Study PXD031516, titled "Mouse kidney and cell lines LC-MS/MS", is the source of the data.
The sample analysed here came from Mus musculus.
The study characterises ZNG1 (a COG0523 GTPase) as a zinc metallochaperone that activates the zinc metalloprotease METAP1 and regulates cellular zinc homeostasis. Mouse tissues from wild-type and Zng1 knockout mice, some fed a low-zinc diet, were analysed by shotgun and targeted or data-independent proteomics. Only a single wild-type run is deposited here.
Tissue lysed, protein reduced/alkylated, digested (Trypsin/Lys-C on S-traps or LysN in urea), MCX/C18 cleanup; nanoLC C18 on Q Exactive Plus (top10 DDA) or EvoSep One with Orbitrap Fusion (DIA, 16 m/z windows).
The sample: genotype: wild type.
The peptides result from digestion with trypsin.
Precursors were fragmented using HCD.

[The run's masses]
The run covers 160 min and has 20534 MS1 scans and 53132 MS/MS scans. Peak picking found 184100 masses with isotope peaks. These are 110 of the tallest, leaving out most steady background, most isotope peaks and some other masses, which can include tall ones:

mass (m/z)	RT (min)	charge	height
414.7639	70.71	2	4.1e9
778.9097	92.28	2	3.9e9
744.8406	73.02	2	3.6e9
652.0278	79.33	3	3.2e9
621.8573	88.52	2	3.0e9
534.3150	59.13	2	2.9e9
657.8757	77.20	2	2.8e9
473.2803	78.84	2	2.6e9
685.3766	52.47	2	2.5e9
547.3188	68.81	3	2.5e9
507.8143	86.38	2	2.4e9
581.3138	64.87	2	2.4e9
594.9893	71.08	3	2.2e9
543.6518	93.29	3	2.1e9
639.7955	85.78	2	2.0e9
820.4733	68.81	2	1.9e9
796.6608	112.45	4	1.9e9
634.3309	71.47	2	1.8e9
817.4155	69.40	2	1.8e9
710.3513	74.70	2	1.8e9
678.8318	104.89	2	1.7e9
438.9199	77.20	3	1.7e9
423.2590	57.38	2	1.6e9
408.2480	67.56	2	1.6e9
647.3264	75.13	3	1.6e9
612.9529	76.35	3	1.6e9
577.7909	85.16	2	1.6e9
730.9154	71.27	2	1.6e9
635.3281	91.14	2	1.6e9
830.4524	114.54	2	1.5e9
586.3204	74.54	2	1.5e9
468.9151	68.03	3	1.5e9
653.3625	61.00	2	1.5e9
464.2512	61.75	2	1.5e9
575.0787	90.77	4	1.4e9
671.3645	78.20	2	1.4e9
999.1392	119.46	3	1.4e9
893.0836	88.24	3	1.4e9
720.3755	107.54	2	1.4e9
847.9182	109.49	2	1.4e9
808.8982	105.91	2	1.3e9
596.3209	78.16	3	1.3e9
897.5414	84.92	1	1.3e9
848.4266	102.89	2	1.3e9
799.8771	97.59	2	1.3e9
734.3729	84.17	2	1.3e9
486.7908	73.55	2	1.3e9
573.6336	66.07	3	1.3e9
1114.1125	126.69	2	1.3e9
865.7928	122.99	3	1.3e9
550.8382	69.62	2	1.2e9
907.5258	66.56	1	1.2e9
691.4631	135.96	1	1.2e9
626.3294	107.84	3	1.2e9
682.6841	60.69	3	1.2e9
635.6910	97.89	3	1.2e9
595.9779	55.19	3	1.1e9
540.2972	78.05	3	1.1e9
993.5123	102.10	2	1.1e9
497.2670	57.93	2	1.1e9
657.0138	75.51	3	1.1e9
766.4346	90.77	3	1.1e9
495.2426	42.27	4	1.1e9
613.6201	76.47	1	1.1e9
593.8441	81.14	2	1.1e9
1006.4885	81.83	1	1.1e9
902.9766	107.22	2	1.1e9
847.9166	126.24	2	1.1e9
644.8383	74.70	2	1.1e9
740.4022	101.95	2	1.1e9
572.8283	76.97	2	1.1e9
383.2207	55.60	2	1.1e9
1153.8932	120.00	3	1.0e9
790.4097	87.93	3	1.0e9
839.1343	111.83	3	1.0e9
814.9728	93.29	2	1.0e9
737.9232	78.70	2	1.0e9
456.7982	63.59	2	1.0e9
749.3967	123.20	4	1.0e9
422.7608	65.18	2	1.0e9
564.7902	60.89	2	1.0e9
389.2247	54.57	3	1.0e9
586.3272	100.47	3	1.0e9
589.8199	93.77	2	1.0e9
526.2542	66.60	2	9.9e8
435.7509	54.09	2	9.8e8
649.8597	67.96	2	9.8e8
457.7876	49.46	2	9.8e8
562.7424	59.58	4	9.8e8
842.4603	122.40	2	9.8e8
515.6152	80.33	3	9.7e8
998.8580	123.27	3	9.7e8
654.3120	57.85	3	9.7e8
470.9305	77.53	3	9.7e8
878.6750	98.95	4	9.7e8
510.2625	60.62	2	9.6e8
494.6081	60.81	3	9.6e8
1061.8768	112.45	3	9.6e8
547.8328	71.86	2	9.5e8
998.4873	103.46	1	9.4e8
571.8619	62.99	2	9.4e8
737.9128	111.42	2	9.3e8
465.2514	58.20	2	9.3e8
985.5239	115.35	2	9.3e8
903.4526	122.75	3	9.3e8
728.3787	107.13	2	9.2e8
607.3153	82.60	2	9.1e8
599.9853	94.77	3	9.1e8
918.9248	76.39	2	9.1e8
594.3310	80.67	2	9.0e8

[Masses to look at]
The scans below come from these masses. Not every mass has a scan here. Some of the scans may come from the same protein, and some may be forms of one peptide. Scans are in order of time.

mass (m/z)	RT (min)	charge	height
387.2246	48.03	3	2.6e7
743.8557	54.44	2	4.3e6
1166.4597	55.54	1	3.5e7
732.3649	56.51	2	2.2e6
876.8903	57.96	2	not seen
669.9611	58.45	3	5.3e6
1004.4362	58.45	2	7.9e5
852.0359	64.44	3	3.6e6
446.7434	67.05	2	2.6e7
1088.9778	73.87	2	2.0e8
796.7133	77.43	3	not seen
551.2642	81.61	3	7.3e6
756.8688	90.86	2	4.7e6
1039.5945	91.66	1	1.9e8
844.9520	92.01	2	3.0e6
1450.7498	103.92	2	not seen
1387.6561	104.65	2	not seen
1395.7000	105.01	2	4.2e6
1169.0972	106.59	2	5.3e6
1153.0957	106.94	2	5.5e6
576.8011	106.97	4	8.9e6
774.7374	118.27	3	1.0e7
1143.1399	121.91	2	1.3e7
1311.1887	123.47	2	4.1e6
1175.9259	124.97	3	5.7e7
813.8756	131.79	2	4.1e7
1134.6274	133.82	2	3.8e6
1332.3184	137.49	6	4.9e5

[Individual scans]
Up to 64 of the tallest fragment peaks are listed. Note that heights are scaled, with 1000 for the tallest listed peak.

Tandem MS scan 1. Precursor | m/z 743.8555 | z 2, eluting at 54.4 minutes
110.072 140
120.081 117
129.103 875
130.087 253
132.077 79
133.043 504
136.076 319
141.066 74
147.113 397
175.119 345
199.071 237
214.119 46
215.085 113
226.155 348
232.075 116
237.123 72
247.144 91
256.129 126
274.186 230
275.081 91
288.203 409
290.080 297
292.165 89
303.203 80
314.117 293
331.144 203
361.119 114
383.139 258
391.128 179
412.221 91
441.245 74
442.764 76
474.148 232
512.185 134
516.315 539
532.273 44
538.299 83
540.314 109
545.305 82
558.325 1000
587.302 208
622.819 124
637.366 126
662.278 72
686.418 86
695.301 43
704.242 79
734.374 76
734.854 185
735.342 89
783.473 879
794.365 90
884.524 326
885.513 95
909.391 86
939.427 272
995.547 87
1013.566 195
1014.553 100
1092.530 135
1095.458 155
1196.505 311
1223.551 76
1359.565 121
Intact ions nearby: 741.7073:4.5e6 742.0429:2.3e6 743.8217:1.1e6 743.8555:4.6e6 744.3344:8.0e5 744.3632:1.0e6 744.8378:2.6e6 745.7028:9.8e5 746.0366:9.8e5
Annotation:
147.113  y1 +K
303.203  y3 +GV
558.325  y6 +PGT
686.418  y7 +K
783.473  y8 +P
884.524  y9 +T
442.764  y9(2+)
1013.566  y10 +E
587.302  y11(2+) +C[Carbamidomethyl]
622.819  y12(2+) +A
314.117  b3 +C[Pyro-carbamidomethyl]VA
474.148  b4 +C[Carbamidomethyl]
704.242  b6 +ET
129.103  y1-H2O
130.087  y1-NH3
540.314  y6-H2O
995.547  y10-H2O
215.085  a2
734.854  p-H2O(2+)
735.342  p-NH3(2+)
256.129  internal-PGT
331.144  internal-VAC[Carbamidomethyl]
361.119  internal-AC[Carbamidomethyl]E
391.128  internal-C[Carbamidomethyl]ET
412.221  internal-PGTGV
538.299  internal-PKPGTG
133.043  imm(C(cam))
Sequence: C[Pyro-carbamidomethyl]VAC[Carbamidomethyl]ETPKPGTGVK - moderate
From: Nuclear pore complex protein Nup153 (Nup153, E9Q3G8), if the peptide is right

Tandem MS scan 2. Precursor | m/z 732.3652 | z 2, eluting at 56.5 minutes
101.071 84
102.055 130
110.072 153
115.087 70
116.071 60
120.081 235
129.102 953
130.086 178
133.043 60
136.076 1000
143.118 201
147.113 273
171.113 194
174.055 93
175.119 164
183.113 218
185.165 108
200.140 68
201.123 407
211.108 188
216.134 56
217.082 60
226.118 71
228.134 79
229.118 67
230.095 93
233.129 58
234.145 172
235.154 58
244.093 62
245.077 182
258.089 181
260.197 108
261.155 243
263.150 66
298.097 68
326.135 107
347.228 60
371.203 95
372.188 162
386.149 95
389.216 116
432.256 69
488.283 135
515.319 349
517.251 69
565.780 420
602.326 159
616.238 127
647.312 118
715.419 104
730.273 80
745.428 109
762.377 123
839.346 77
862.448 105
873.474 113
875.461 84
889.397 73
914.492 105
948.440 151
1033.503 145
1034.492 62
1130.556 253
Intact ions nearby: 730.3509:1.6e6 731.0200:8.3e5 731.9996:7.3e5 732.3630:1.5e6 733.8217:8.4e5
Annotation:
147.113  y1 +K
234.145  y2 +S
347.228  y3 +L
515.319  y5 +PA
873.474  y8 +QTE
1033.503  y9 +C[Carbamidomethyl]
517.251  y9(2+)
1130.556  y10 +P
565.780  y10(2+)
647.312  y11(2+) +Y
171.113  b2 +AV
129.102  y1-H2O
130.086  y1-NH3
216.134  y2-H2O
143.118  a2
386.149  internal-PC[Carbamidomethyl]Q
616.238  internal-PC[Carbamidomethyl]QTE
101.071  imm(Q)
102.055  imm(E)
133.043  imm(C(cam))
136.076  imm(Y)
Sequence: AVYPC[Carbamidomethyl]QTEPALSK - very high
From: DNA-directed RNA polymerase subunit (Polr3a, B2RXC6)
Another precursor seems to contribute: EVDEQM[Oxidation]LNVQNK [z=2] - b2 229.118, y2 261.155, y3 389.216, y4 488.283, y5 602.326, y7 862.448

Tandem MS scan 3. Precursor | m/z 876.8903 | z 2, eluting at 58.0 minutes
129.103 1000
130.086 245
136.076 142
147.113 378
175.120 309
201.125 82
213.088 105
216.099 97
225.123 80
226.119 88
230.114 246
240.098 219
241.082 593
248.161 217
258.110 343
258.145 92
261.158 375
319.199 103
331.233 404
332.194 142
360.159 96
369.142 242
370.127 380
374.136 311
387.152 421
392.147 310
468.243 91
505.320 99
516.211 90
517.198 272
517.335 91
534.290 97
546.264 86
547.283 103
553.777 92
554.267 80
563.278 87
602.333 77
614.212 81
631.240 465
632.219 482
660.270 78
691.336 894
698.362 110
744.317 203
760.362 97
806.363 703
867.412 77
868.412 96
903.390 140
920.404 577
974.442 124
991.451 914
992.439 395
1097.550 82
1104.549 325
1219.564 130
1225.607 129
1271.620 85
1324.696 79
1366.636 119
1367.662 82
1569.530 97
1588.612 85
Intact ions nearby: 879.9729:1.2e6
Annotation:
147.113  y1 +K
261.158  y2 +N
332.194  y3 +A
547.283  y5 +SQ
691.336  y7 +GS
806.363  y8 +N[Deamidated]
920.404  y9 +N
991.451  y10 +A
1104.549  y11 +I
1219.564  y12 +D
1366.636  y13 +F
258.110  b2 +QE
387.152  b3 +E
129.103  y1-H2O
130.086  y1-NH3
903.390  y9-NH3
240.098  b2-H2O
241.082  b2-NH3
369.142  b3-H2O
370.127  b3-NH3
516.211  b4-H2O
517.198  b4-NH3
631.240  b5-H2O
632.219  b5-NH3
744.317  b6-H2O
230.114  a2
216.099  internal-SQ
374.136  internal-EFD-H2O
392.147  internal-EFD
Sequence: QEEFDIANN[Deamidated]GSSQANK - very high
From: Tripeptidyl-peptidase 2 (Tpp2, Q64514)

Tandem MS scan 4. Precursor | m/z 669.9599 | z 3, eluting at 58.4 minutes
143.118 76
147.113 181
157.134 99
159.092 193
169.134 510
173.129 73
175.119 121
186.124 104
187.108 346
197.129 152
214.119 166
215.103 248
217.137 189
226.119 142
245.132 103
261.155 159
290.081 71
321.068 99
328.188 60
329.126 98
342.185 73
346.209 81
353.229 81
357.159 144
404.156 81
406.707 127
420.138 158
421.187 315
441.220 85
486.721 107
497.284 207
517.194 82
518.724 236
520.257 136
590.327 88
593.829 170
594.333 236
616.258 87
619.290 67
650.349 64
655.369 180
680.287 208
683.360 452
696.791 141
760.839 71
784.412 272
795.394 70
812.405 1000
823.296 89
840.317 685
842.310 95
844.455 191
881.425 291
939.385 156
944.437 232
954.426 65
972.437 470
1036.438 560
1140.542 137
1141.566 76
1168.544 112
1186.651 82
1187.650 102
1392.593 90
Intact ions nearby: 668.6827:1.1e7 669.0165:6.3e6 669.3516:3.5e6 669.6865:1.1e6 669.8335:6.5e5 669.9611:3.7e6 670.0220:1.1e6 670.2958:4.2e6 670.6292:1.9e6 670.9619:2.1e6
Annotation:
147.113  y1 +K
261.155  y2 +N
421.187  y3 +C[Carbamidomethyl]
520.257  y4 +V
680.287  y5 +C[Carbamidomethyl]
840.317  y6 +C[Carbamidomethyl]
939.385  y7 +V
1036.438  y8 +P
518.724  y8(2+)
353.229  b3 +RPV
497.284  b5 +GS
683.360  b6 +W
342.185  b6(2+)
812.405  b7 +E
406.707  b7(2+)
972.437  b8 +C[Carbamidomethyl]
486.721  b8(2+)
404.156  y3-NH3
823.296  y6-NH3
954.426  b8-H2O
655.369  a6
784.412  a7
944.437  a8
169.134  internal-PV-CO
197.129  internal-PV
290.081  internal-EC[Carbamidomethyl]
321.068  internal-C[Carbamidomethyl]C[Carbamidomethyl]
357.159  internal-C[Carbamidomethyl]PV
420.138  internal-VC[Carbamidomethyl]C[Carbamidomethyl]
517.194  internal-C[Carbamidomethyl]PVC[Carbamidomethyl]
616.258  internal-PVC[Carbamidomethyl]C[Carbamidomethyl]V
159.092  imm(W)
Sequence: RPVGSWEC[Carbamidomethyl]PVC[Carbamidomethyl]C[Carbamidomethyl]VC[Carbamidomethyl]NK - very high
From: Nuclear pore complex protein Nup153 (Nup153, E9Q3G8)

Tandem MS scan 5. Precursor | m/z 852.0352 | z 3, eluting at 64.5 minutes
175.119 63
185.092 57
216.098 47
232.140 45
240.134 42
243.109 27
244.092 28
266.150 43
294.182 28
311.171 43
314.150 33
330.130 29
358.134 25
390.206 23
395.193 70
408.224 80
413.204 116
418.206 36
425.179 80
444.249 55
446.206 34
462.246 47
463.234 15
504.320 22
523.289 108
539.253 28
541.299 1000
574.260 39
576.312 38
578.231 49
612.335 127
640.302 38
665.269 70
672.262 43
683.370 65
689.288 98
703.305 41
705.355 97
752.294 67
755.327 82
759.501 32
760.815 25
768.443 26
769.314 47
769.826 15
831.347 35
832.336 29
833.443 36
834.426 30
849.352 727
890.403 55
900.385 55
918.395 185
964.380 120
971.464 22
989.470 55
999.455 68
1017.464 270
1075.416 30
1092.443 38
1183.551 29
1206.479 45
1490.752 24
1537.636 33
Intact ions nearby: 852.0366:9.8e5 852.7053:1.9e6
Annotation:
175.119  y1 +R
232.140  y2 +G
418.206  y4 +GE
578.231  y5 +C[Carbamidomethyl]
665.269  y6 +S
752.294  y7 +S
849.352  y8 +P
425.179  y8(2+)
964.380  y9 +D
1092.443  y10 +Q
1206.479  y11 +N
1537.636  y14 +PSF
769.314  y14(2+)
900.385  y16(2+) +YV
216.098  b2 +SQ
539.253  b5 +VSH
640.302  b6 +T
755.327  b7 +D
918.395  b8 +Y
1017.464  b9 +V
831.347  y8-H2O
832.336  y8-NH3
1075.416  y10-NH3
760.815  y14-NH3(2+)
999.455  b9-H2O
1183.551  b11-H2O
890.403  a8
989.470  a9
185.092  internal-PS
243.109  internal-NQ
244.092  internal-QD
358.134  internal-NQD
446.206  internal-PSFN
574.260  internal-PSFNQ
689.288  internal-PSFNQD
Sequence: SQVSHTDYVPSFNQDPSSC[Carbamidomethyl]GEGR - very high
From: U5 small nuclear ribonucleoprotein TSSC4 (Tssc4, Q9JHE7)

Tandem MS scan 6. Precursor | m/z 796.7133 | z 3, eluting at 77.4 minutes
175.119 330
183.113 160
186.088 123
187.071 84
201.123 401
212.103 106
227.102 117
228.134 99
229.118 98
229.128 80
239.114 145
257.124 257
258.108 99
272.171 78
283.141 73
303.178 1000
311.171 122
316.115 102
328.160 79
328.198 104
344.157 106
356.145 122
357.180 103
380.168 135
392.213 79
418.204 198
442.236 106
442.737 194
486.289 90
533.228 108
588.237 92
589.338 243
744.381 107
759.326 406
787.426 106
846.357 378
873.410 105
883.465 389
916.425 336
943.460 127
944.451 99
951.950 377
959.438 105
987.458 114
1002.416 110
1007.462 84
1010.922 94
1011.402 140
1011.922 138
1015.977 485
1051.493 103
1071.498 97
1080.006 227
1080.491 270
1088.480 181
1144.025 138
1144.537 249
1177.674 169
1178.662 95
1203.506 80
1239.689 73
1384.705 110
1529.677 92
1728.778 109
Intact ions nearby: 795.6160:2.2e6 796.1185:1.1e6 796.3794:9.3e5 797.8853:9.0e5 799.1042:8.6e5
Annotation:
1384.705  y13
951.950  y17(2+)
1080.491  y19(2+) +QE
229.118  b2 +DL
357.180  b3 +Q
943.460  y17-NH3(2+)
1007.462  y18-H2O(2+)
1071.498  y19-H2O(2+)
201.123  a2
Sequence: DLQEPEEYSAGDLDHDLSVKK - low
From: Protein Shroom2 (Shroom2, A2ALU4), if the peptide is right

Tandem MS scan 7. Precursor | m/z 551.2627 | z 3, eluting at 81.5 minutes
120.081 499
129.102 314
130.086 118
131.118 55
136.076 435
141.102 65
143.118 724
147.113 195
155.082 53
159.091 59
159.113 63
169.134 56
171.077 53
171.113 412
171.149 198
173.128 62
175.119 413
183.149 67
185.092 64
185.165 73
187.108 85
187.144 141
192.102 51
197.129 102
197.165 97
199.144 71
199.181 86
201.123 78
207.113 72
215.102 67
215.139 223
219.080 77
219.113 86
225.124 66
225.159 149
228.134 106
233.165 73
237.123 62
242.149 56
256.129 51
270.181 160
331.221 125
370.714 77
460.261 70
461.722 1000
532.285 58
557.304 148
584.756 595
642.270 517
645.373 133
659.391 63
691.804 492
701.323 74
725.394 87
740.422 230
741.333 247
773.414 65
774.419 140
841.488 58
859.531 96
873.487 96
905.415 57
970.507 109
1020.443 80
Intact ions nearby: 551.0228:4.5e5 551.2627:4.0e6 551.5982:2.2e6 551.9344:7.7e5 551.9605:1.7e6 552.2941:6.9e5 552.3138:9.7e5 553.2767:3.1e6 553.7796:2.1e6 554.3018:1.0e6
Annotation:
175.119  y1 +R
331.221  y2 +R
460.261  y3 +E
461.722  y7(2+)
584.756  y9(2+) +MN[Deamidated]
642.270  y10(2+) +D
691.804  y11(2+) +V
741.333  y12(2+) +V
171.113  b2 +GL
270.181  b3 +V
701.323  y5-NH3
905.415  y7-NH3
1020.443  y8-NH3
143.118  a2
171.149  internal-VV-CO
187.108  internal-VD-CO
199.144  internal-VV
215.102  internal-VD
120.081  imm(F)
Sequence: GLVVDMN[Deamidated]GFEEERR - very high
From: Alanine--tRNA ligase, cytoplasmic (Aars1, Q8BGQ7)

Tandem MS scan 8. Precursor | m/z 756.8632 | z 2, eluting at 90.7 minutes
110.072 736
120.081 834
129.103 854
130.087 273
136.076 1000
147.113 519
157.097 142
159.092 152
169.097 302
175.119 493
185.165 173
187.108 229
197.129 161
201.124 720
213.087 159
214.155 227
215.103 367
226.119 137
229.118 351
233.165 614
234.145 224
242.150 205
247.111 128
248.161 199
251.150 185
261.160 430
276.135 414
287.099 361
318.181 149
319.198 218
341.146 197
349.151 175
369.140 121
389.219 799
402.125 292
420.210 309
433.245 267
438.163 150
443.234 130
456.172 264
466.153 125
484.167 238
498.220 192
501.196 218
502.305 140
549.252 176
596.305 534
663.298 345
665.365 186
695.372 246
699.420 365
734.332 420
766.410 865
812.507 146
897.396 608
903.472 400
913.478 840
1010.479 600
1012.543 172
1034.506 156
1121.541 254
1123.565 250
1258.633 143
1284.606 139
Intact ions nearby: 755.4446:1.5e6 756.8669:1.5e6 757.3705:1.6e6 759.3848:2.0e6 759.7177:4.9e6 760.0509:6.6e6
Annotation:
175.119  y1 +R
665.365  y5
766.410  y6 +T
903.472  y7 +H
1034.506  y8 +M
1121.541  y9 +S
1284.606  y10 +Y
229.118  b2 +DI
498.220  b8(2+)
443.234  y7-H2O(2+)
201.124  a2
110.072  imm(H)
120.081  imm(F)
136.076  imm(Y)
Sequence: DIYSMHTFLTER - very high
From: Poly(ADP-ribose) glycohydrolase (Parg, O88622)

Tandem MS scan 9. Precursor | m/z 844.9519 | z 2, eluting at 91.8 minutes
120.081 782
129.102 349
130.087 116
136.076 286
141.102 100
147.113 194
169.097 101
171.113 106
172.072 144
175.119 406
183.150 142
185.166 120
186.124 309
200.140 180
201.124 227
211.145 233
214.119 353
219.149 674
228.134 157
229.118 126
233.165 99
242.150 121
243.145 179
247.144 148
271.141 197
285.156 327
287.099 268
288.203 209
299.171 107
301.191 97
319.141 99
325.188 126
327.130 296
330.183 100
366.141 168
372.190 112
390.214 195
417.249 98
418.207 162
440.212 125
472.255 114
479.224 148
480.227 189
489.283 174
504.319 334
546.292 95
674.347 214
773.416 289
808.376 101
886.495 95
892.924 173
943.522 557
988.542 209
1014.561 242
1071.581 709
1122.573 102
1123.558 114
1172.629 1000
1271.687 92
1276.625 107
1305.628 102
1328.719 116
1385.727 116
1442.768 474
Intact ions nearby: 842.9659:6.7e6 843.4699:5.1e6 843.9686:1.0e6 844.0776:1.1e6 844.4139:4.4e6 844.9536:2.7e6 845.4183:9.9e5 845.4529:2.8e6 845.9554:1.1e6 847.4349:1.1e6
Annotation:
175.119  y1 +R
288.203  y2 +I
417.249  y3 +E
546.292  y4 +E
674.347  y5 +Q
773.416  y6 +V
886.495  y7 +L
943.522  y8 +G
1014.561  y9 +A
1071.581  y10 +G
1172.629  y11 +T
1271.687  y12 +V
1328.719  y13 +G
1385.727  y14 +G
1442.768  y15 +G
247.144  b2 +FV
418.207  b5 +GGG
219.149  a2
390.214  a5
171.113  internal-GL
172.072  internal-GGG
200.140  internal-VQ-CO
201.124  internal-VT
214.119  internal-VGG
228.134  internal-VQ
242.150  internal-AGL
271.141  internal-VGGG
299.171  internal-GAGL
120.081  imm(F)
Sequence: FVGGGVTGAGLVQEEIR - very high
From: Poly(ADP-ribose) glycohydrolase (Parg, O88622)

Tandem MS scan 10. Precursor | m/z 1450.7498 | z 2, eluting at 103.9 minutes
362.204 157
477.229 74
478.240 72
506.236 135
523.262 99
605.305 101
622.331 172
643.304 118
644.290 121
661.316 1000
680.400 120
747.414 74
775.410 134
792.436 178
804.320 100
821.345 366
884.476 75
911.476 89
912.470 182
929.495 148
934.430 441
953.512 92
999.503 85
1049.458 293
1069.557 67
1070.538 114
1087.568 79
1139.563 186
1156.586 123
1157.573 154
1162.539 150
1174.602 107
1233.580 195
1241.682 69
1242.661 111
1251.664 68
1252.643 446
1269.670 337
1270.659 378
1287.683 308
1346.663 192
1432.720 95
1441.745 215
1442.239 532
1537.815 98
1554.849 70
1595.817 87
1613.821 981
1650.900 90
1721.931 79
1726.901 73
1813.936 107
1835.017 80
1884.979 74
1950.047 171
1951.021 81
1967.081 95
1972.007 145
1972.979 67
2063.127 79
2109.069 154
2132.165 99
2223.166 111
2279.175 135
Annotation:
362.204  y3 +TNK
477.229  y4 +D
661.316  y6 +PS
821.345  y7 +C[Carbamidomethyl]
934.430  y8 +L
1049.458  y9 +D
1162.539  y10 +L
1233.580  y11 +A
1346.663  y12 +L
1613.821  y15 +PGI
1726.901  y16 +I
1813.936  y17 +S
1884.979  y18 +A
1972.007  y19 +S
2109.069  y20 +H
2279.175  y22 +GL
523.262  b5
622.331  b6 +V
792.436  b8 +GL
929.495  b9 +H
1087.568  b11 +SA
1174.602  b12 +S
1287.683  b13 +I
1441.745  b15 +PG
1554.849  b16 +I
1967.081  b20
643.304  y6-H2O
644.290  y6-NH3
804.320  y7-NH3
1595.817  y15-H2O
506.236  b5-NH3
605.305  b6-NH3
775.410  b8-NH3
912.470  b9-NH3
999.503  b10-NH3
1069.557  b11-H2O
1070.538  b11-NH3
1156.586  b12-H2O
1157.573  b12-NH3
1269.670  b13-H2O
1270.659  b13-NH3
1537.815  b16-NH3
1650.900  b17-NH3
1721.931  b18-NH3
1835.017  b19-NH3
1950.047  b20-NH3
2063.127  b21-NH3
2223.166  b22-NH3
1442.239  p-NH3(2+)
Sequence: QVASHVGLHSASIPGILALDLC[Carbamidomethyl]PSDTNK - very high
From: Pre-mRNA-processing factor 19 (Prpf19, Q99KP6)

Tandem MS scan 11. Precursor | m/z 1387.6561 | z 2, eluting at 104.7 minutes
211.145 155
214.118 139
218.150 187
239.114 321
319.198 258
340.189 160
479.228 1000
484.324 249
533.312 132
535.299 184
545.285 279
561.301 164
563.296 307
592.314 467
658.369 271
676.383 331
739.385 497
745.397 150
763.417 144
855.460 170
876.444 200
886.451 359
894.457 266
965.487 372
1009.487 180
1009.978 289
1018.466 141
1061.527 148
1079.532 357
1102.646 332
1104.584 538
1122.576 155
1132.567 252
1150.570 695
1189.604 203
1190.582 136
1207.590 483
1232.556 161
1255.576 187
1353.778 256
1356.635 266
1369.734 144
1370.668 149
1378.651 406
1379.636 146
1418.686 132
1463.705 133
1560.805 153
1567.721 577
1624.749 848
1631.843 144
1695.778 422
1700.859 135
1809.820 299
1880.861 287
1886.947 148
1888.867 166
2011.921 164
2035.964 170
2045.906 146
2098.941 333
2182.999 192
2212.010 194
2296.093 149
Annotation:
218.150  y2 +AK
319.198  y3 +T
479.228  y4 +C[Carbamidomethyl]
592.314  y5 +I
739.385  y6 +F
886.451  y7 +F
1255.576  y11
1356.635  y12 +T
1567.721  y14 +PN
1624.749  y15 +G
1695.778  y16 +A
1809.820  y17 +N
1880.861  y18 +A
2011.921  y19 +M
2098.941  y20 +S
2212.010  y21 +L
239.114  b2 +HT
563.296  b6
676.383  b7 +L
763.417  b8 +S
894.457  b9 +M
965.487  b10 +A
1079.532  b11 +N
1150.570  b12 +A
1207.590  b13 +G
1418.686  b15 +PN
1888.867  b20
1018.466  b21(2+) +F
2182.999  b22 +F
2296.093  b23 +I
545.285  b6-H2O
658.369  b7-H2O
745.397  b8-H2O
876.444  b9-H2O
1061.527  b11-H2O
1132.567  b12-H2O
1190.582  b13-NH3
535.299  a6
1122.576  a12
1378.651  p-H2O(2+)
Sequence: HTGPGILSMANAGPNTN[Ammonia-loss]GSQFFIC[Carbamidomethyl]TAK - low or HTGPGILSMANAGPNTNGSQ[Ammonia-loss]FFIC[Carbamidomethyl]TAK - very low
From: Peptidyl-prolyl cis-trans isomerase A (Ppia, P17742), if the peptide is right

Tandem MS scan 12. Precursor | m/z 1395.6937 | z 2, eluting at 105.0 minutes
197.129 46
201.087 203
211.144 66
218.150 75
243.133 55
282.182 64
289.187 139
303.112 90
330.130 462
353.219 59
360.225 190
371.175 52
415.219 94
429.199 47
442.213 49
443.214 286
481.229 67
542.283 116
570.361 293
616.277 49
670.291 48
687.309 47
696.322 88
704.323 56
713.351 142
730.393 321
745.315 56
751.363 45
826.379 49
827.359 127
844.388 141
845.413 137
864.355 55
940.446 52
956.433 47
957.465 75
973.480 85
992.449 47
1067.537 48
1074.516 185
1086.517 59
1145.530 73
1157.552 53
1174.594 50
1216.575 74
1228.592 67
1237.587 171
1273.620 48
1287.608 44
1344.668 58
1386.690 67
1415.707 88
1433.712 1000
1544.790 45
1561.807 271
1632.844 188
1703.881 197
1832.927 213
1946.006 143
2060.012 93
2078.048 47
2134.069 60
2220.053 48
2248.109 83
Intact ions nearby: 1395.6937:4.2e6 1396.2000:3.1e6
Annotation:
218.150  y2 +AK
289.187  y3 +A
360.225  y4 +A
570.361  y6 +PL
730.393  y7 +C[Carbamidomethyl]
845.413  y8 +D
973.480  y9 +Q
1074.516  y10 +T
1237.587  y11 +Y
1433.712  y13 +PV
1561.807  y14 +K
1632.844  y15 +A
1703.881  y16 +A
1832.927  y17 +E
1946.006  y18 +I
2134.069  y20 +GM
1067.537  y20(2+)
2248.109  y21 +N
201.087  b2 +AE
330.130  b3 +E
443.214  b4 +I
542.283  b5 +V
713.351  b7 +NG
844.388  b8 +M
957.465  b9 +I
1086.517  b10 +E
1157.552  b11 +A
1228.592  b12 +A
2060.012  b19
1415.707  y13-H2O
1544.790  y14-NH3
696.322  b7-NH3
826.379  b8-H2O
827.359  b8-NH3
940.446  b9-NH3
415.219  a4
1386.690  p-NH3(2+)
197.129  internal-PV
211.144  internal-PL
243.133  internal-EI
282.182  internal-PLA
303.112  internal-NGM
353.219  internal-PLAA
371.175  internal-C[Carbamidomethyl]PL
442.213  internal-C[Carbamidomethyl]PLA
704.323  internal-PVYTQD
Sequence: AEEIVNGMIEAAKPVYTQDC[Carbamidomethyl]PLAAAK at M+1 - very high
From: Alanine--tRNA ligase, cytoplasmic (Aars1, Q8BGQ7)

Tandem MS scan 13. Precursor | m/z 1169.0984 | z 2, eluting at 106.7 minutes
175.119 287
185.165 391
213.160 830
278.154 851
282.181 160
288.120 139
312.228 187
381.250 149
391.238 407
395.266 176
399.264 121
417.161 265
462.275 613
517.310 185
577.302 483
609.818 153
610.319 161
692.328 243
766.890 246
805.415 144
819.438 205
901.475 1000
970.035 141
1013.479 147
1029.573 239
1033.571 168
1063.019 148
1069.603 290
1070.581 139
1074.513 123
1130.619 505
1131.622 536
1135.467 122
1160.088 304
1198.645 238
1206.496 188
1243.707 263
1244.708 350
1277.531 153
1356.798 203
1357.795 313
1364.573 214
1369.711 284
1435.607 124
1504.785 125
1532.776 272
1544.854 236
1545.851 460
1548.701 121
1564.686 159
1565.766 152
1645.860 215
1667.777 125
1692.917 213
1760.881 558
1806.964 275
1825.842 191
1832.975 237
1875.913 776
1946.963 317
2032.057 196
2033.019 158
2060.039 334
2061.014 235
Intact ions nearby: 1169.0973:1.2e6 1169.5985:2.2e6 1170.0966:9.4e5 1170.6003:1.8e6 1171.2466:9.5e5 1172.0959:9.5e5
Annotation:
278.154  y2 +MK
391.238  y3 +L
462.275  y4 +A
577.302  y5 +D
692.328  y6 +D
805.415  y7 +L
1667.777  y15
1825.842  y17 +SA
1013.479  y19(2+) +SL
1063.019  y20(2+) +V
213.160  b2 +VL
312.228  b3 +V
399.264  b4 +S
1069.603  b11
1198.645  b12 +E
1369.711  b14 +GN
1532.776  b15 +Y
766.890  b15(2+)
1645.860  b16 +L
1760.881  b17 +D
1875.913  b18 +D
1946.963  b19 +A
2060.039  b20 +L
381.250  b4-H2O
185.165  a2
1504.785  a15
1160.088  p-H2O(2+)
Sequence: VLVSLSAAGRDEGNYLDDALMK - very high
From: Annexin A4 (Anxa4, P97429)

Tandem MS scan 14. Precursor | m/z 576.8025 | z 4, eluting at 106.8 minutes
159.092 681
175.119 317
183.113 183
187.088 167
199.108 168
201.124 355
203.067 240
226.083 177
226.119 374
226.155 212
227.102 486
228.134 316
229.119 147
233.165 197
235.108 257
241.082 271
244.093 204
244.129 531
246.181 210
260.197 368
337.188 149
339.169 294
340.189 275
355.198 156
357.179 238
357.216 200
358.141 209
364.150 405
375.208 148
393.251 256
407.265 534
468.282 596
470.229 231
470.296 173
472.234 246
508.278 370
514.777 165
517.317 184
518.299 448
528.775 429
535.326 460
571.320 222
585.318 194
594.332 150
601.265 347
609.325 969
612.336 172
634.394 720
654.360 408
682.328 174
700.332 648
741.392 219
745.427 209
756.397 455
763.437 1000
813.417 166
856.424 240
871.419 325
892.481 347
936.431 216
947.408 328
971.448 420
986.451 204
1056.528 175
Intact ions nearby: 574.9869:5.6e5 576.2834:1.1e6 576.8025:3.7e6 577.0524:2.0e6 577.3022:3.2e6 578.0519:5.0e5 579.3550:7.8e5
Annotation:
260.197  y2 +LK
407.265  y3 +F
535.326  y4 +Q
634.394  y5 +V
763.437  y6 +E
892.481  y7 +E
612.336  y15(3+)
244.129  b2 +KD
470.229  b4 +PE
601.265  b5 +M
700.332  b6 +V
472.234  b8(2+) +KD
1056.528  b9 +I
528.775  b9(2+)
585.318  b10(2+) +I
682.328  b17(3+)
517.317  y4-H2O
518.299  y4-NH3
745.427  y6-H2O
226.119  b2-H2O
227.102  b2-NH3
339.169  internal-INE-H2O
357.179  internal-INE
357.216  internal-KDI
470.296  internal-KDII
Sequence: KDPEMVKDIINEEEVQFLK - very high
From: Alanine--tRNA ligase, cytoplasmic (Aars1, Q8BGQ7)
Another precursor seems to contribute: KPELWSDDFTDFVK [z=3] - b2 226.155, y2 246.181, b3 355.198, y3 393.251, b4 468.282, y4 508.278, y5 609.325, b5 654.360, b6 741.392, y6 756.397, b7 856.424, y7 871.419, b8 971.448, y8 986.451

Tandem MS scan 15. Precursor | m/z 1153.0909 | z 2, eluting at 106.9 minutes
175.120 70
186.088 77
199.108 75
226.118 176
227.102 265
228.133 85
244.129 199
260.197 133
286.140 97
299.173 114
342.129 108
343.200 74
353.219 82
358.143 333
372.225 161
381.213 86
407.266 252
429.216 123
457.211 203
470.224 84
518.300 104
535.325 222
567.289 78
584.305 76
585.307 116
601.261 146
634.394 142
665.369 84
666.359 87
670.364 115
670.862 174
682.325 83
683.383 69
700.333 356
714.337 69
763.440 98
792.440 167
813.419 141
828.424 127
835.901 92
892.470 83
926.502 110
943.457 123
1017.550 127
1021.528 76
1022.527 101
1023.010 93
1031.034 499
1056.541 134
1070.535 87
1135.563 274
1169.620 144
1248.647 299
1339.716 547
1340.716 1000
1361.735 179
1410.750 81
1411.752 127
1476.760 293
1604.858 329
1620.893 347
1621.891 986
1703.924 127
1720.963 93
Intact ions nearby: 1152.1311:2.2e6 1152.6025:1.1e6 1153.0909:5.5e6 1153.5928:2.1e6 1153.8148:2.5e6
Annotation:
260.197  y2 +LK
407.266  y3 +F
535.325  y4 +Q
634.394  y5 +V
763.440  y6 +E
892.470  y7 +E
1021.528  y8 +E
1135.563  y9 +N
1248.647  y10 +I
1361.735  y11 +I
1476.760  y12 +D
1604.858  y13 +K
1703.924  y14 +V
1031.034  y17(2+) +PEM
244.129  b2 +KD
470.224  b4 +PE
601.261  b5 +M
700.333  b6 +V
828.424  b7 +K
943.457  b8 +D
1056.541  b9 +I
1169.620  b10 +I
835.901  b14(2+)
1023.010  b17(2+) +VQF
518.300  y4-NH3
1022.527  y17-NH3(2+)
226.118  b2-H2O
227.102  b2-NH3
682.325  b6-H2O
1070.535  b18-H2O(2+)
228.133  internal-IN
342.129  internal-DPE
343.200  internal-VKD
358.143  internal-PEM
457.211  internal-PEMV
585.307  internal-PEMVK
Sequence: KDPEMVKDIINEEEVQFLK at M+1 - very high
From: Alanine--tRNA ligase, cytoplasmic (Aars1, Q8BGQ7)

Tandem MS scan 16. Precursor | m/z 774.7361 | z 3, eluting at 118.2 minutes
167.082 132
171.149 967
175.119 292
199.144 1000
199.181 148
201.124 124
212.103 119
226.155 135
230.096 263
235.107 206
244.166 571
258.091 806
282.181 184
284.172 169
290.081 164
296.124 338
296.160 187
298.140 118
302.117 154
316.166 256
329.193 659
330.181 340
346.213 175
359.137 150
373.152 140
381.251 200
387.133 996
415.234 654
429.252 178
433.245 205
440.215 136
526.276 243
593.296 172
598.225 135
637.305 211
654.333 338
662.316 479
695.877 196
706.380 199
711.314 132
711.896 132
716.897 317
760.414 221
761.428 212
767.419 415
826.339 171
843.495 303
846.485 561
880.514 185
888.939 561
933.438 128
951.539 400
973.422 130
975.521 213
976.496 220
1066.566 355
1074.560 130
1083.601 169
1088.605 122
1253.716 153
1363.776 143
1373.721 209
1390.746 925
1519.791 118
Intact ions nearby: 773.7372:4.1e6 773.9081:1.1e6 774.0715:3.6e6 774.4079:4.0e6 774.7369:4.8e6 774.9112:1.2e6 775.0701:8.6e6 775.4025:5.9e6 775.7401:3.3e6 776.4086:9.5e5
Annotation:
284.172  y2 +HK
526.276  y4 +NQ
654.333  y5 +Q
767.419  y6 +I
951.539  y8 +AL
1066.566  y9 +D
1390.746  y12 +PNL
695.877  y12(2+)
1519.791  y13 +E
888.939  y15(2+) +PC[Carbamidomethyl]
199.144  b2 +VV
346.213  b3 +F
433.245  b4 +S
637.305  y5-NH3
1373.721  y12-NH3
415.234  b4-H2O
171.149  a2
387.133  internal-PC[Carbamidomethyl]E
440.215  internal-PNLD
711.314  internal-PC[Carbamidomethyl]EPNL
Sequence: VVFSIPC[Carbamidomethyl]EPNLDALIQNQHK - very high
From: 5'-3' exoribonuclease 1 (Xrn1, P97789)

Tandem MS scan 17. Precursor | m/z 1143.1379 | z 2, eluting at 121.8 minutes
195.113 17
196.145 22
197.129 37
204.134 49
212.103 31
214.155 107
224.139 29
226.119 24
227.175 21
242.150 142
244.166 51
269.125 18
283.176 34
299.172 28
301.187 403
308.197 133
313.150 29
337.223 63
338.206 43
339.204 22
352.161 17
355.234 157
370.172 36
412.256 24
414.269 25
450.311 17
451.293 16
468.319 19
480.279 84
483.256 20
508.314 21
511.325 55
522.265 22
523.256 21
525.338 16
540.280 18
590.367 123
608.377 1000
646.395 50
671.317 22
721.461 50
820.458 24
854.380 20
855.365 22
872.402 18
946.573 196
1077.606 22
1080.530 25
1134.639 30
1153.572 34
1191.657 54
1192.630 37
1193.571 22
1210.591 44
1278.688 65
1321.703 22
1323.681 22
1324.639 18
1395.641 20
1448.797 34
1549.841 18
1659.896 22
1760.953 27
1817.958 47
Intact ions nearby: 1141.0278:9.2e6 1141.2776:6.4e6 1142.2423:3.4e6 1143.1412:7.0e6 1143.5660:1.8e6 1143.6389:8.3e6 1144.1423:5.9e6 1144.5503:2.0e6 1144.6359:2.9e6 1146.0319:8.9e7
Annotation:
204.134  y2 +GK
301.187  y3 +P
414.269  y4 +L
511.325  y5 +P
608.377  y6 +P
721.461  y7 +L
946.573  y10 +PGA
1077.606  y11 +M
1134.639  y12 +G
1191.657  y13 +G
1278.688  y14 +S
1448.797  y16 +GL
1549.841  y17 +T
1760.953  y19 +PN
1817.958  y20 +G
242.150  b2 +QI
355.234  b3 +L
468.319  b4 +L
525.338  b5 +G
283.176  y3-H2O
224.139  b2-H2O
337.223  b3-H2O
338.206  b3-NH3
450.311  b4-H2O
451.293  b4-NH3
508.314  b5-NH3
820.458  b8-NH3
1321.703  b14-H2O
1659.896  b18-H2O
214.155  a2
195.113  internal-PP
212.103  internal-PN
226.119  internal-PGA
227.175  internal-IL
269.125  internal-GPN
308.197  internal-LPP
313.150  internal-PNT
339.204  internal-PGAL
370.172  internal-GPNT
483.256  internal-PNTGL
Sequence: QILLGPNTGLSGGMPGALPPLPGK - very high
From: Mitochondrial import receptor subunit TOM22 homolog (Tomm22, Q9CPQ3)

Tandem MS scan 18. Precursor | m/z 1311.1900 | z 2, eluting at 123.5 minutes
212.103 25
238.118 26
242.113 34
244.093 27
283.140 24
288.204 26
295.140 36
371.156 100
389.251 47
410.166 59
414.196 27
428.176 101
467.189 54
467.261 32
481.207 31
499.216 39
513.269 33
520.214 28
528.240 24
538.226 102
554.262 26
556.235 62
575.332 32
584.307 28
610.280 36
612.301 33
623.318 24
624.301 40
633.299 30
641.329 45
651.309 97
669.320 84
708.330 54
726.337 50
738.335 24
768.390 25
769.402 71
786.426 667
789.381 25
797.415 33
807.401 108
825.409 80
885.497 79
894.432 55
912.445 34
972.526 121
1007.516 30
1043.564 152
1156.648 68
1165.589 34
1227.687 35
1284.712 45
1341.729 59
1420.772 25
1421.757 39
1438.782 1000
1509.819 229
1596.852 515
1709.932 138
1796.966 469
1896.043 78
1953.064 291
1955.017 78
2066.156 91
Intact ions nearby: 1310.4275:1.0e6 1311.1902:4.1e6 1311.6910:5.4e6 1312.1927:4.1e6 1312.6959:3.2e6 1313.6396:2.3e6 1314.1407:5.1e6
Annotation:
288.204  y2 +LR
389.251  y3 +T
575.332  y4 +W
786.426  y6 +PN
885.497  y7 +V
972.526  y8 +S
1043.564  y9 +A
1156.648  y10 +I
1227.687  y11 +A
1284.712  y12 +G
1341.729  y13 +G
1438.782  y14 +P
1509.819  y15 +A
1596.852  y16 +S
1709.932  y17 +I
1796.966  y18 +S
1896.043  y19 +V
1953.064  y20 +G
2066.156  y21 +L
242.113  b3 +GPS
428.176  b5 +AD
556.235  b7 +GA
669.320  b8 +L
726.337  b9 +G
825.409  b10 +V
912.445  b11 +S
769.402  y6-NH3
1420.772  y14-H2O
1421.757  y14-NH3
295.140  b4-H2O
410.166  b5-H2O
467.189  b6-H2O
538.226  b7-H2O
651.309  b8-H2O
708.330  b9-H2O
807.401  b10-H2O
894.432  b11-H2O
1007.516  b12-H2O
1165.589  b14-H2O
528.240  a7
641.329  a8
797.415  a10
212.103  internal-PN
244.093  internal-ADG
283.140  internal-APGG
371.156  internal-PSAD
467.261  internal-PGGAIA
499.216  internal-PSADGA
Sequence: GPSADGALGVSISAPGGAIASVPNWTLR - very high
From: Tripeptidyl-peptidase 2 (Tpp2, Q64514)

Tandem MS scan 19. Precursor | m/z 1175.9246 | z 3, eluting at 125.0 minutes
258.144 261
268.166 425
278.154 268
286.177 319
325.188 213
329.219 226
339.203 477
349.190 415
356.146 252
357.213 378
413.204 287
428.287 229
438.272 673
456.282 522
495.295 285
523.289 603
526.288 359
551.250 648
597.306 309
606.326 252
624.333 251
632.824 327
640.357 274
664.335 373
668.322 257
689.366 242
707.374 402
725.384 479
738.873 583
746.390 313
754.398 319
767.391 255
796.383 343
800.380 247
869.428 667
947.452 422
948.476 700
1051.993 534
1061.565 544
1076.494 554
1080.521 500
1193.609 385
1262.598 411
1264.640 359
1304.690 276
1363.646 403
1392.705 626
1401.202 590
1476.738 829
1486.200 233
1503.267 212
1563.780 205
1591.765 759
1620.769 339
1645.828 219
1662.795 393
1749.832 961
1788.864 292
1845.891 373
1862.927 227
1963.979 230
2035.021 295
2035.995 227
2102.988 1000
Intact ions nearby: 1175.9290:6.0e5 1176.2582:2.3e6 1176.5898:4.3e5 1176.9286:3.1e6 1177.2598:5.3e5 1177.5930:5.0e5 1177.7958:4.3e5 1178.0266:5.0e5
Annotation:
640.357  y6
800.380  y7 +C[Carbamidomethyl]
947.452  y8 +F
1076.494  y9 +E
1262.598  y11 +SV
1363.646  y12 +T
1476.738  y13 +L
738.873  y13(2+)
1563.780  y14 +S
1620.769  y15 +G
1788.864  y17 +PA
1845.891  y18 +G
2102.988  y20 +PC[Carbamidomethyl]
1051.993  y20(2+)
1486.200  y28(2+)
286.177  b3 +VVS
456.282  b5 +IG
268.166  b3-H2O
438.272  b5-H2O
428.287  a5
258.144  internal-SIG
357.213  internal-VSIG
413.204  internal-PVSE
526.288  internal-PVSEL
Sequence: VVSIGVPVSELLDDPC[Carbamidomethyl]GPAGSLTSVEFC[Carbamidomethyl]GGTHLR - high
From: Alanine--tRNA ligase, cytoplasmic (Aars1, Q8BGQ7)

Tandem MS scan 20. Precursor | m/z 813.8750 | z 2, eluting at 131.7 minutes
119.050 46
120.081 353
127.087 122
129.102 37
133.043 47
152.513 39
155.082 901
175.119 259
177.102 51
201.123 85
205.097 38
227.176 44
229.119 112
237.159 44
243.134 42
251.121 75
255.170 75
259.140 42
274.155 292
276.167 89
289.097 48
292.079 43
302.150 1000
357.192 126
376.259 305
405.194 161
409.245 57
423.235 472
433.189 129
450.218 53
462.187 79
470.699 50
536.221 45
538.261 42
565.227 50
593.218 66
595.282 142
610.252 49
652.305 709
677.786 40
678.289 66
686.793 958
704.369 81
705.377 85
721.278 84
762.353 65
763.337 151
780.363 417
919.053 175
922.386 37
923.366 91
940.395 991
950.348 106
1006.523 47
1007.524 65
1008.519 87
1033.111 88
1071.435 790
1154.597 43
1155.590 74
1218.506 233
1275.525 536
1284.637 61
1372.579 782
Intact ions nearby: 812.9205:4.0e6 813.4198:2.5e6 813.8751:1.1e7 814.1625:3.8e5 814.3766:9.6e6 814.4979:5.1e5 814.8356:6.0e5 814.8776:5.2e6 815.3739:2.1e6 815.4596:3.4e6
Annotation:
175.119  y1 +R
276.167  y2 +T
423.235  y3 +F
538.261  y4 +D
595.282  y5 +G
652.305  y6 +G
780.363  y7 +Q
940.395  y8 +C[Carbamidomethyl]
470.699  y8(2+)
1071.435  y9 +M
536.221  y9(2+)
1218.506  y10 +F
1275.525  y11 +G
1372.579  y12 +P
686.793  y12(2+)
255.170  b2 +[Formyl]-II
409.245  b4 +PG
259.140  y2-NH3
762.353  y7-H2O
763.337  y7-NH3
922.386  y8-H2O
923.366  y8-NH3
462.187  y8-NH3(2+)
677.786  y12-H2O(2+)
237.159  b2-H2O
227.176  a2
127.087  internal-PG-CO
155.082  internal-PG
177.102  internal-GF-CO
205.097  internal-GF
289.097  internal-C[Carbamidomethyl]Q
292.079  internal-MC[Carbamidomethyl]
302.150  internal-PGF
433.189  internal-PGFM
593.218  internal-PGFMC[Carbamidomethyl]
721.278  internal-PGFMC[Carbamidomethyl]Q
120.081  imm(F)
133.043  imm(C(cam))
Sequence: [Formyl]-IIPGFMC[Carbamidomethyl]QGGDFTR - high
From: Peptidyl-prolyl cis-trans isomerase A (Ppia, P17742)

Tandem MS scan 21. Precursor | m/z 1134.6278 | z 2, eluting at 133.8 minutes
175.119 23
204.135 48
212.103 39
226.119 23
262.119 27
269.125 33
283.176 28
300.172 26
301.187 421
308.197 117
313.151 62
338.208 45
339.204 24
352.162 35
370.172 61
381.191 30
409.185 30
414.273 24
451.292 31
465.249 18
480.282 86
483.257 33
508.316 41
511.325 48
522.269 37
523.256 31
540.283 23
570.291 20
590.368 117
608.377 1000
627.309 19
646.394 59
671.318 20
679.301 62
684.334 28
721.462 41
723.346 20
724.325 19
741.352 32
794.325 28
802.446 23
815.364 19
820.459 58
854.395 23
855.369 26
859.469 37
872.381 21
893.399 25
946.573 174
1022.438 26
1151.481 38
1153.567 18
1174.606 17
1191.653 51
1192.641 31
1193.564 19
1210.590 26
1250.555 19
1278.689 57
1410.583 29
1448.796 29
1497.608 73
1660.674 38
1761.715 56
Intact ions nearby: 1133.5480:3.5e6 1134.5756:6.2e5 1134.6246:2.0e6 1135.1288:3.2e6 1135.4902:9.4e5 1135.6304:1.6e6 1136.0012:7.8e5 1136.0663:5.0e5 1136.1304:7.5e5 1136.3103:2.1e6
Compared with scan 17, this peptide measures about 17.02 Da lighter. Recurring here: scan 17's y3, y4, y5, y6, y7, y10, y14 and y16. Moved by the same mass: that scan's b3 to 338.208, b4 to 451.292, b5 to 508.316.
Annotation:
204.135  y2 +GK
301.187  y3 +P
414.273  y4 +L
511.325  y5 +P
608.377  y6 +P
721.462  y7 +L
946.573  y10 +PGA
1278.689  y14
1448.796  y16 +GL
338.208  b3 +[Gln->pyro-Glu]-QIL
451.292  b4 +L
508.316  b5 +G
820.459  b8 +PNT
283.176  y3-H2O
802.446  b8-H2O
859.469  b9-H2O
1174.606  b13-NH3
212.103  internal-PN
226.119  internal-PGA
269.125  internal-GPN
308.197  internal-LPP
313.151  internal-PNT
339.204  internal-PGAL
370.172  internal-GPNT
483.257  internal-PNTGL
570.291  internal-PNTGLS
Sequence: [Gln->pyro-Glu]-QILLGPNTGLSGGMPGALPPLPGK - very high
From: Mitochondrial import receptor subunit TOM22 homolog (Tomm22, Q9CPQ3)

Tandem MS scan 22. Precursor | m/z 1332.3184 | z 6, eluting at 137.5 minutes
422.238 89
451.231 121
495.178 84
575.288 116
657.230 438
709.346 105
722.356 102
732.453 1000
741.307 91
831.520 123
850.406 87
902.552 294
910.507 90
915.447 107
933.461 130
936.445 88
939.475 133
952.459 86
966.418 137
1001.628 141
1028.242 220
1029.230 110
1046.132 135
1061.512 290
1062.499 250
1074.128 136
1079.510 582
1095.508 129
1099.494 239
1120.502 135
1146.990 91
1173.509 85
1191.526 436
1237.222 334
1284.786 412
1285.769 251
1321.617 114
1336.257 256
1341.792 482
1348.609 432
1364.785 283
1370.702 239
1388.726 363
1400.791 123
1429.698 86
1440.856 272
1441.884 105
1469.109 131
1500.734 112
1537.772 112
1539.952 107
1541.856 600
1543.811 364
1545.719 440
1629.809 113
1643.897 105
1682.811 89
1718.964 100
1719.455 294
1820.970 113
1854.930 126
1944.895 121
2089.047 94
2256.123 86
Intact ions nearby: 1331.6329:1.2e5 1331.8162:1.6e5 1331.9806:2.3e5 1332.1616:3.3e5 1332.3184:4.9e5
Annotation: -
Sequence: unidentified

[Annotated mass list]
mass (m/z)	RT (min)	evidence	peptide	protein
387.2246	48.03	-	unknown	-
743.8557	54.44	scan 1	C[Pyro-carbamidomethyl]VAC[Carbamidomethyl]ETPKPGTGVK (uncertain)	Nup153, if the peptide is right
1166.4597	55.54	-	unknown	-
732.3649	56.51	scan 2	AVYPC[Carbamidomethyl]QTEPALSK	Polr3a
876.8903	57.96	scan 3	QEEFDIANN[Deamidated]GSSQANK	Tpp2
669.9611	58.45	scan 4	RPVGSWEC[Carbamidomethyl]PVC[Carbamidomethyl]C[Carbamidomethyl]VC[Carbamidomethyl]NK	Nup153
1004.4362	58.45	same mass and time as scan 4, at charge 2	RPVGSWEC[Carbamidomethyl]PVC[Carbamidomethyl]C[Carbamidomethyl]VC[Carbamidomethyl]NK	Nup153
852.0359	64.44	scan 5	SQVSHTDYVPSFNQDPSSC[Carbamidomethyl]GEGR	Tssc4
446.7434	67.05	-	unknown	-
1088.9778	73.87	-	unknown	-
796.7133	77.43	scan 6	DLQEPEEYSAGDLDHDLSVKK (uncertain)	Shroom2, if the peptide is right
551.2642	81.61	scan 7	GLVVDMN[Deamidated]GFEEERR	Aars1
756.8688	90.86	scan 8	DIYSMHTFLTER	Parg
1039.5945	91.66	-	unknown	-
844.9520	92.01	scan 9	FVGGGVTGAGLVQEEIR	Parg
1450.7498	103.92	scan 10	QVASHVGLHSASIPGILALDLC[Carbamidomethyl]PSDTNK	Prpf19
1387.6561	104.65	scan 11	HTGPGILSMANAGPNTN[Ammonia-loss]GSQFFIC[Carbamidomethyl]TAK (only a guess)	Ppia, if the peptide is right
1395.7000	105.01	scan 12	AEEIVNGMIEAAKPVYTQDC[Carbamidomethyl]PLAAAK at M+1	Aars1
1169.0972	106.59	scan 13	VLVSLSAAGRDEGNYLDDALMK	Anxa4
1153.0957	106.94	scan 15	KDPEMVKDIINEEEVQFLK at M+1	Aars1
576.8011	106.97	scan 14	KDPEMVKDIINEEEVQFLK	Aars1
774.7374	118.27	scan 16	VVFSIPC[Carbamidomethyl]EPNLDALIQNQHK	Xrn1
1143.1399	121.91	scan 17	QILLGPNTGLSGGMPGALPPLPGK	Tomm22
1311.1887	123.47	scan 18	GPSADGALGVSISAPGGAIASVPNWTLR	Tpp2
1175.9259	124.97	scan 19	VVSIGVPVSELLDDPC[Carbamidomethyl]GPAGSLTSVEFC[Carbamidomethyl]GGTHLR	Aars1
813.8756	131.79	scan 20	[Formyl]-IIPGFMC[Carbamidomethyl]QGGDFTR	Ppia
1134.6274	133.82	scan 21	[Gln->pyro-Glu]-QILLGPNTGLSGGMPGALPPLPGK	Tomm22
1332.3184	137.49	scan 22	unknown	-

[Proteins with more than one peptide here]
- Scans 3 and 18: 2 peptides of Tripeptidyl-peptidase 2 (Tpp2, Q64514). These scans cover residues 153-168 and 413-440 of its 1262 residues.
- Scans 7, 12, 14, 15 and 19: 4 peptides of Alanine--tRNA ligase, cytoplasmic (Aars1, Q8BGQ7). These scans cover residues 366-384, 433-446, 652-677 and 696-729 of its 968 residues.
- Scans 8 and 9: 2 peptides of Poly(ADP-ribose) glycohydrolase (Parg, O88622). These scans cover residues 735-751 and 903-914 of its 969 residues.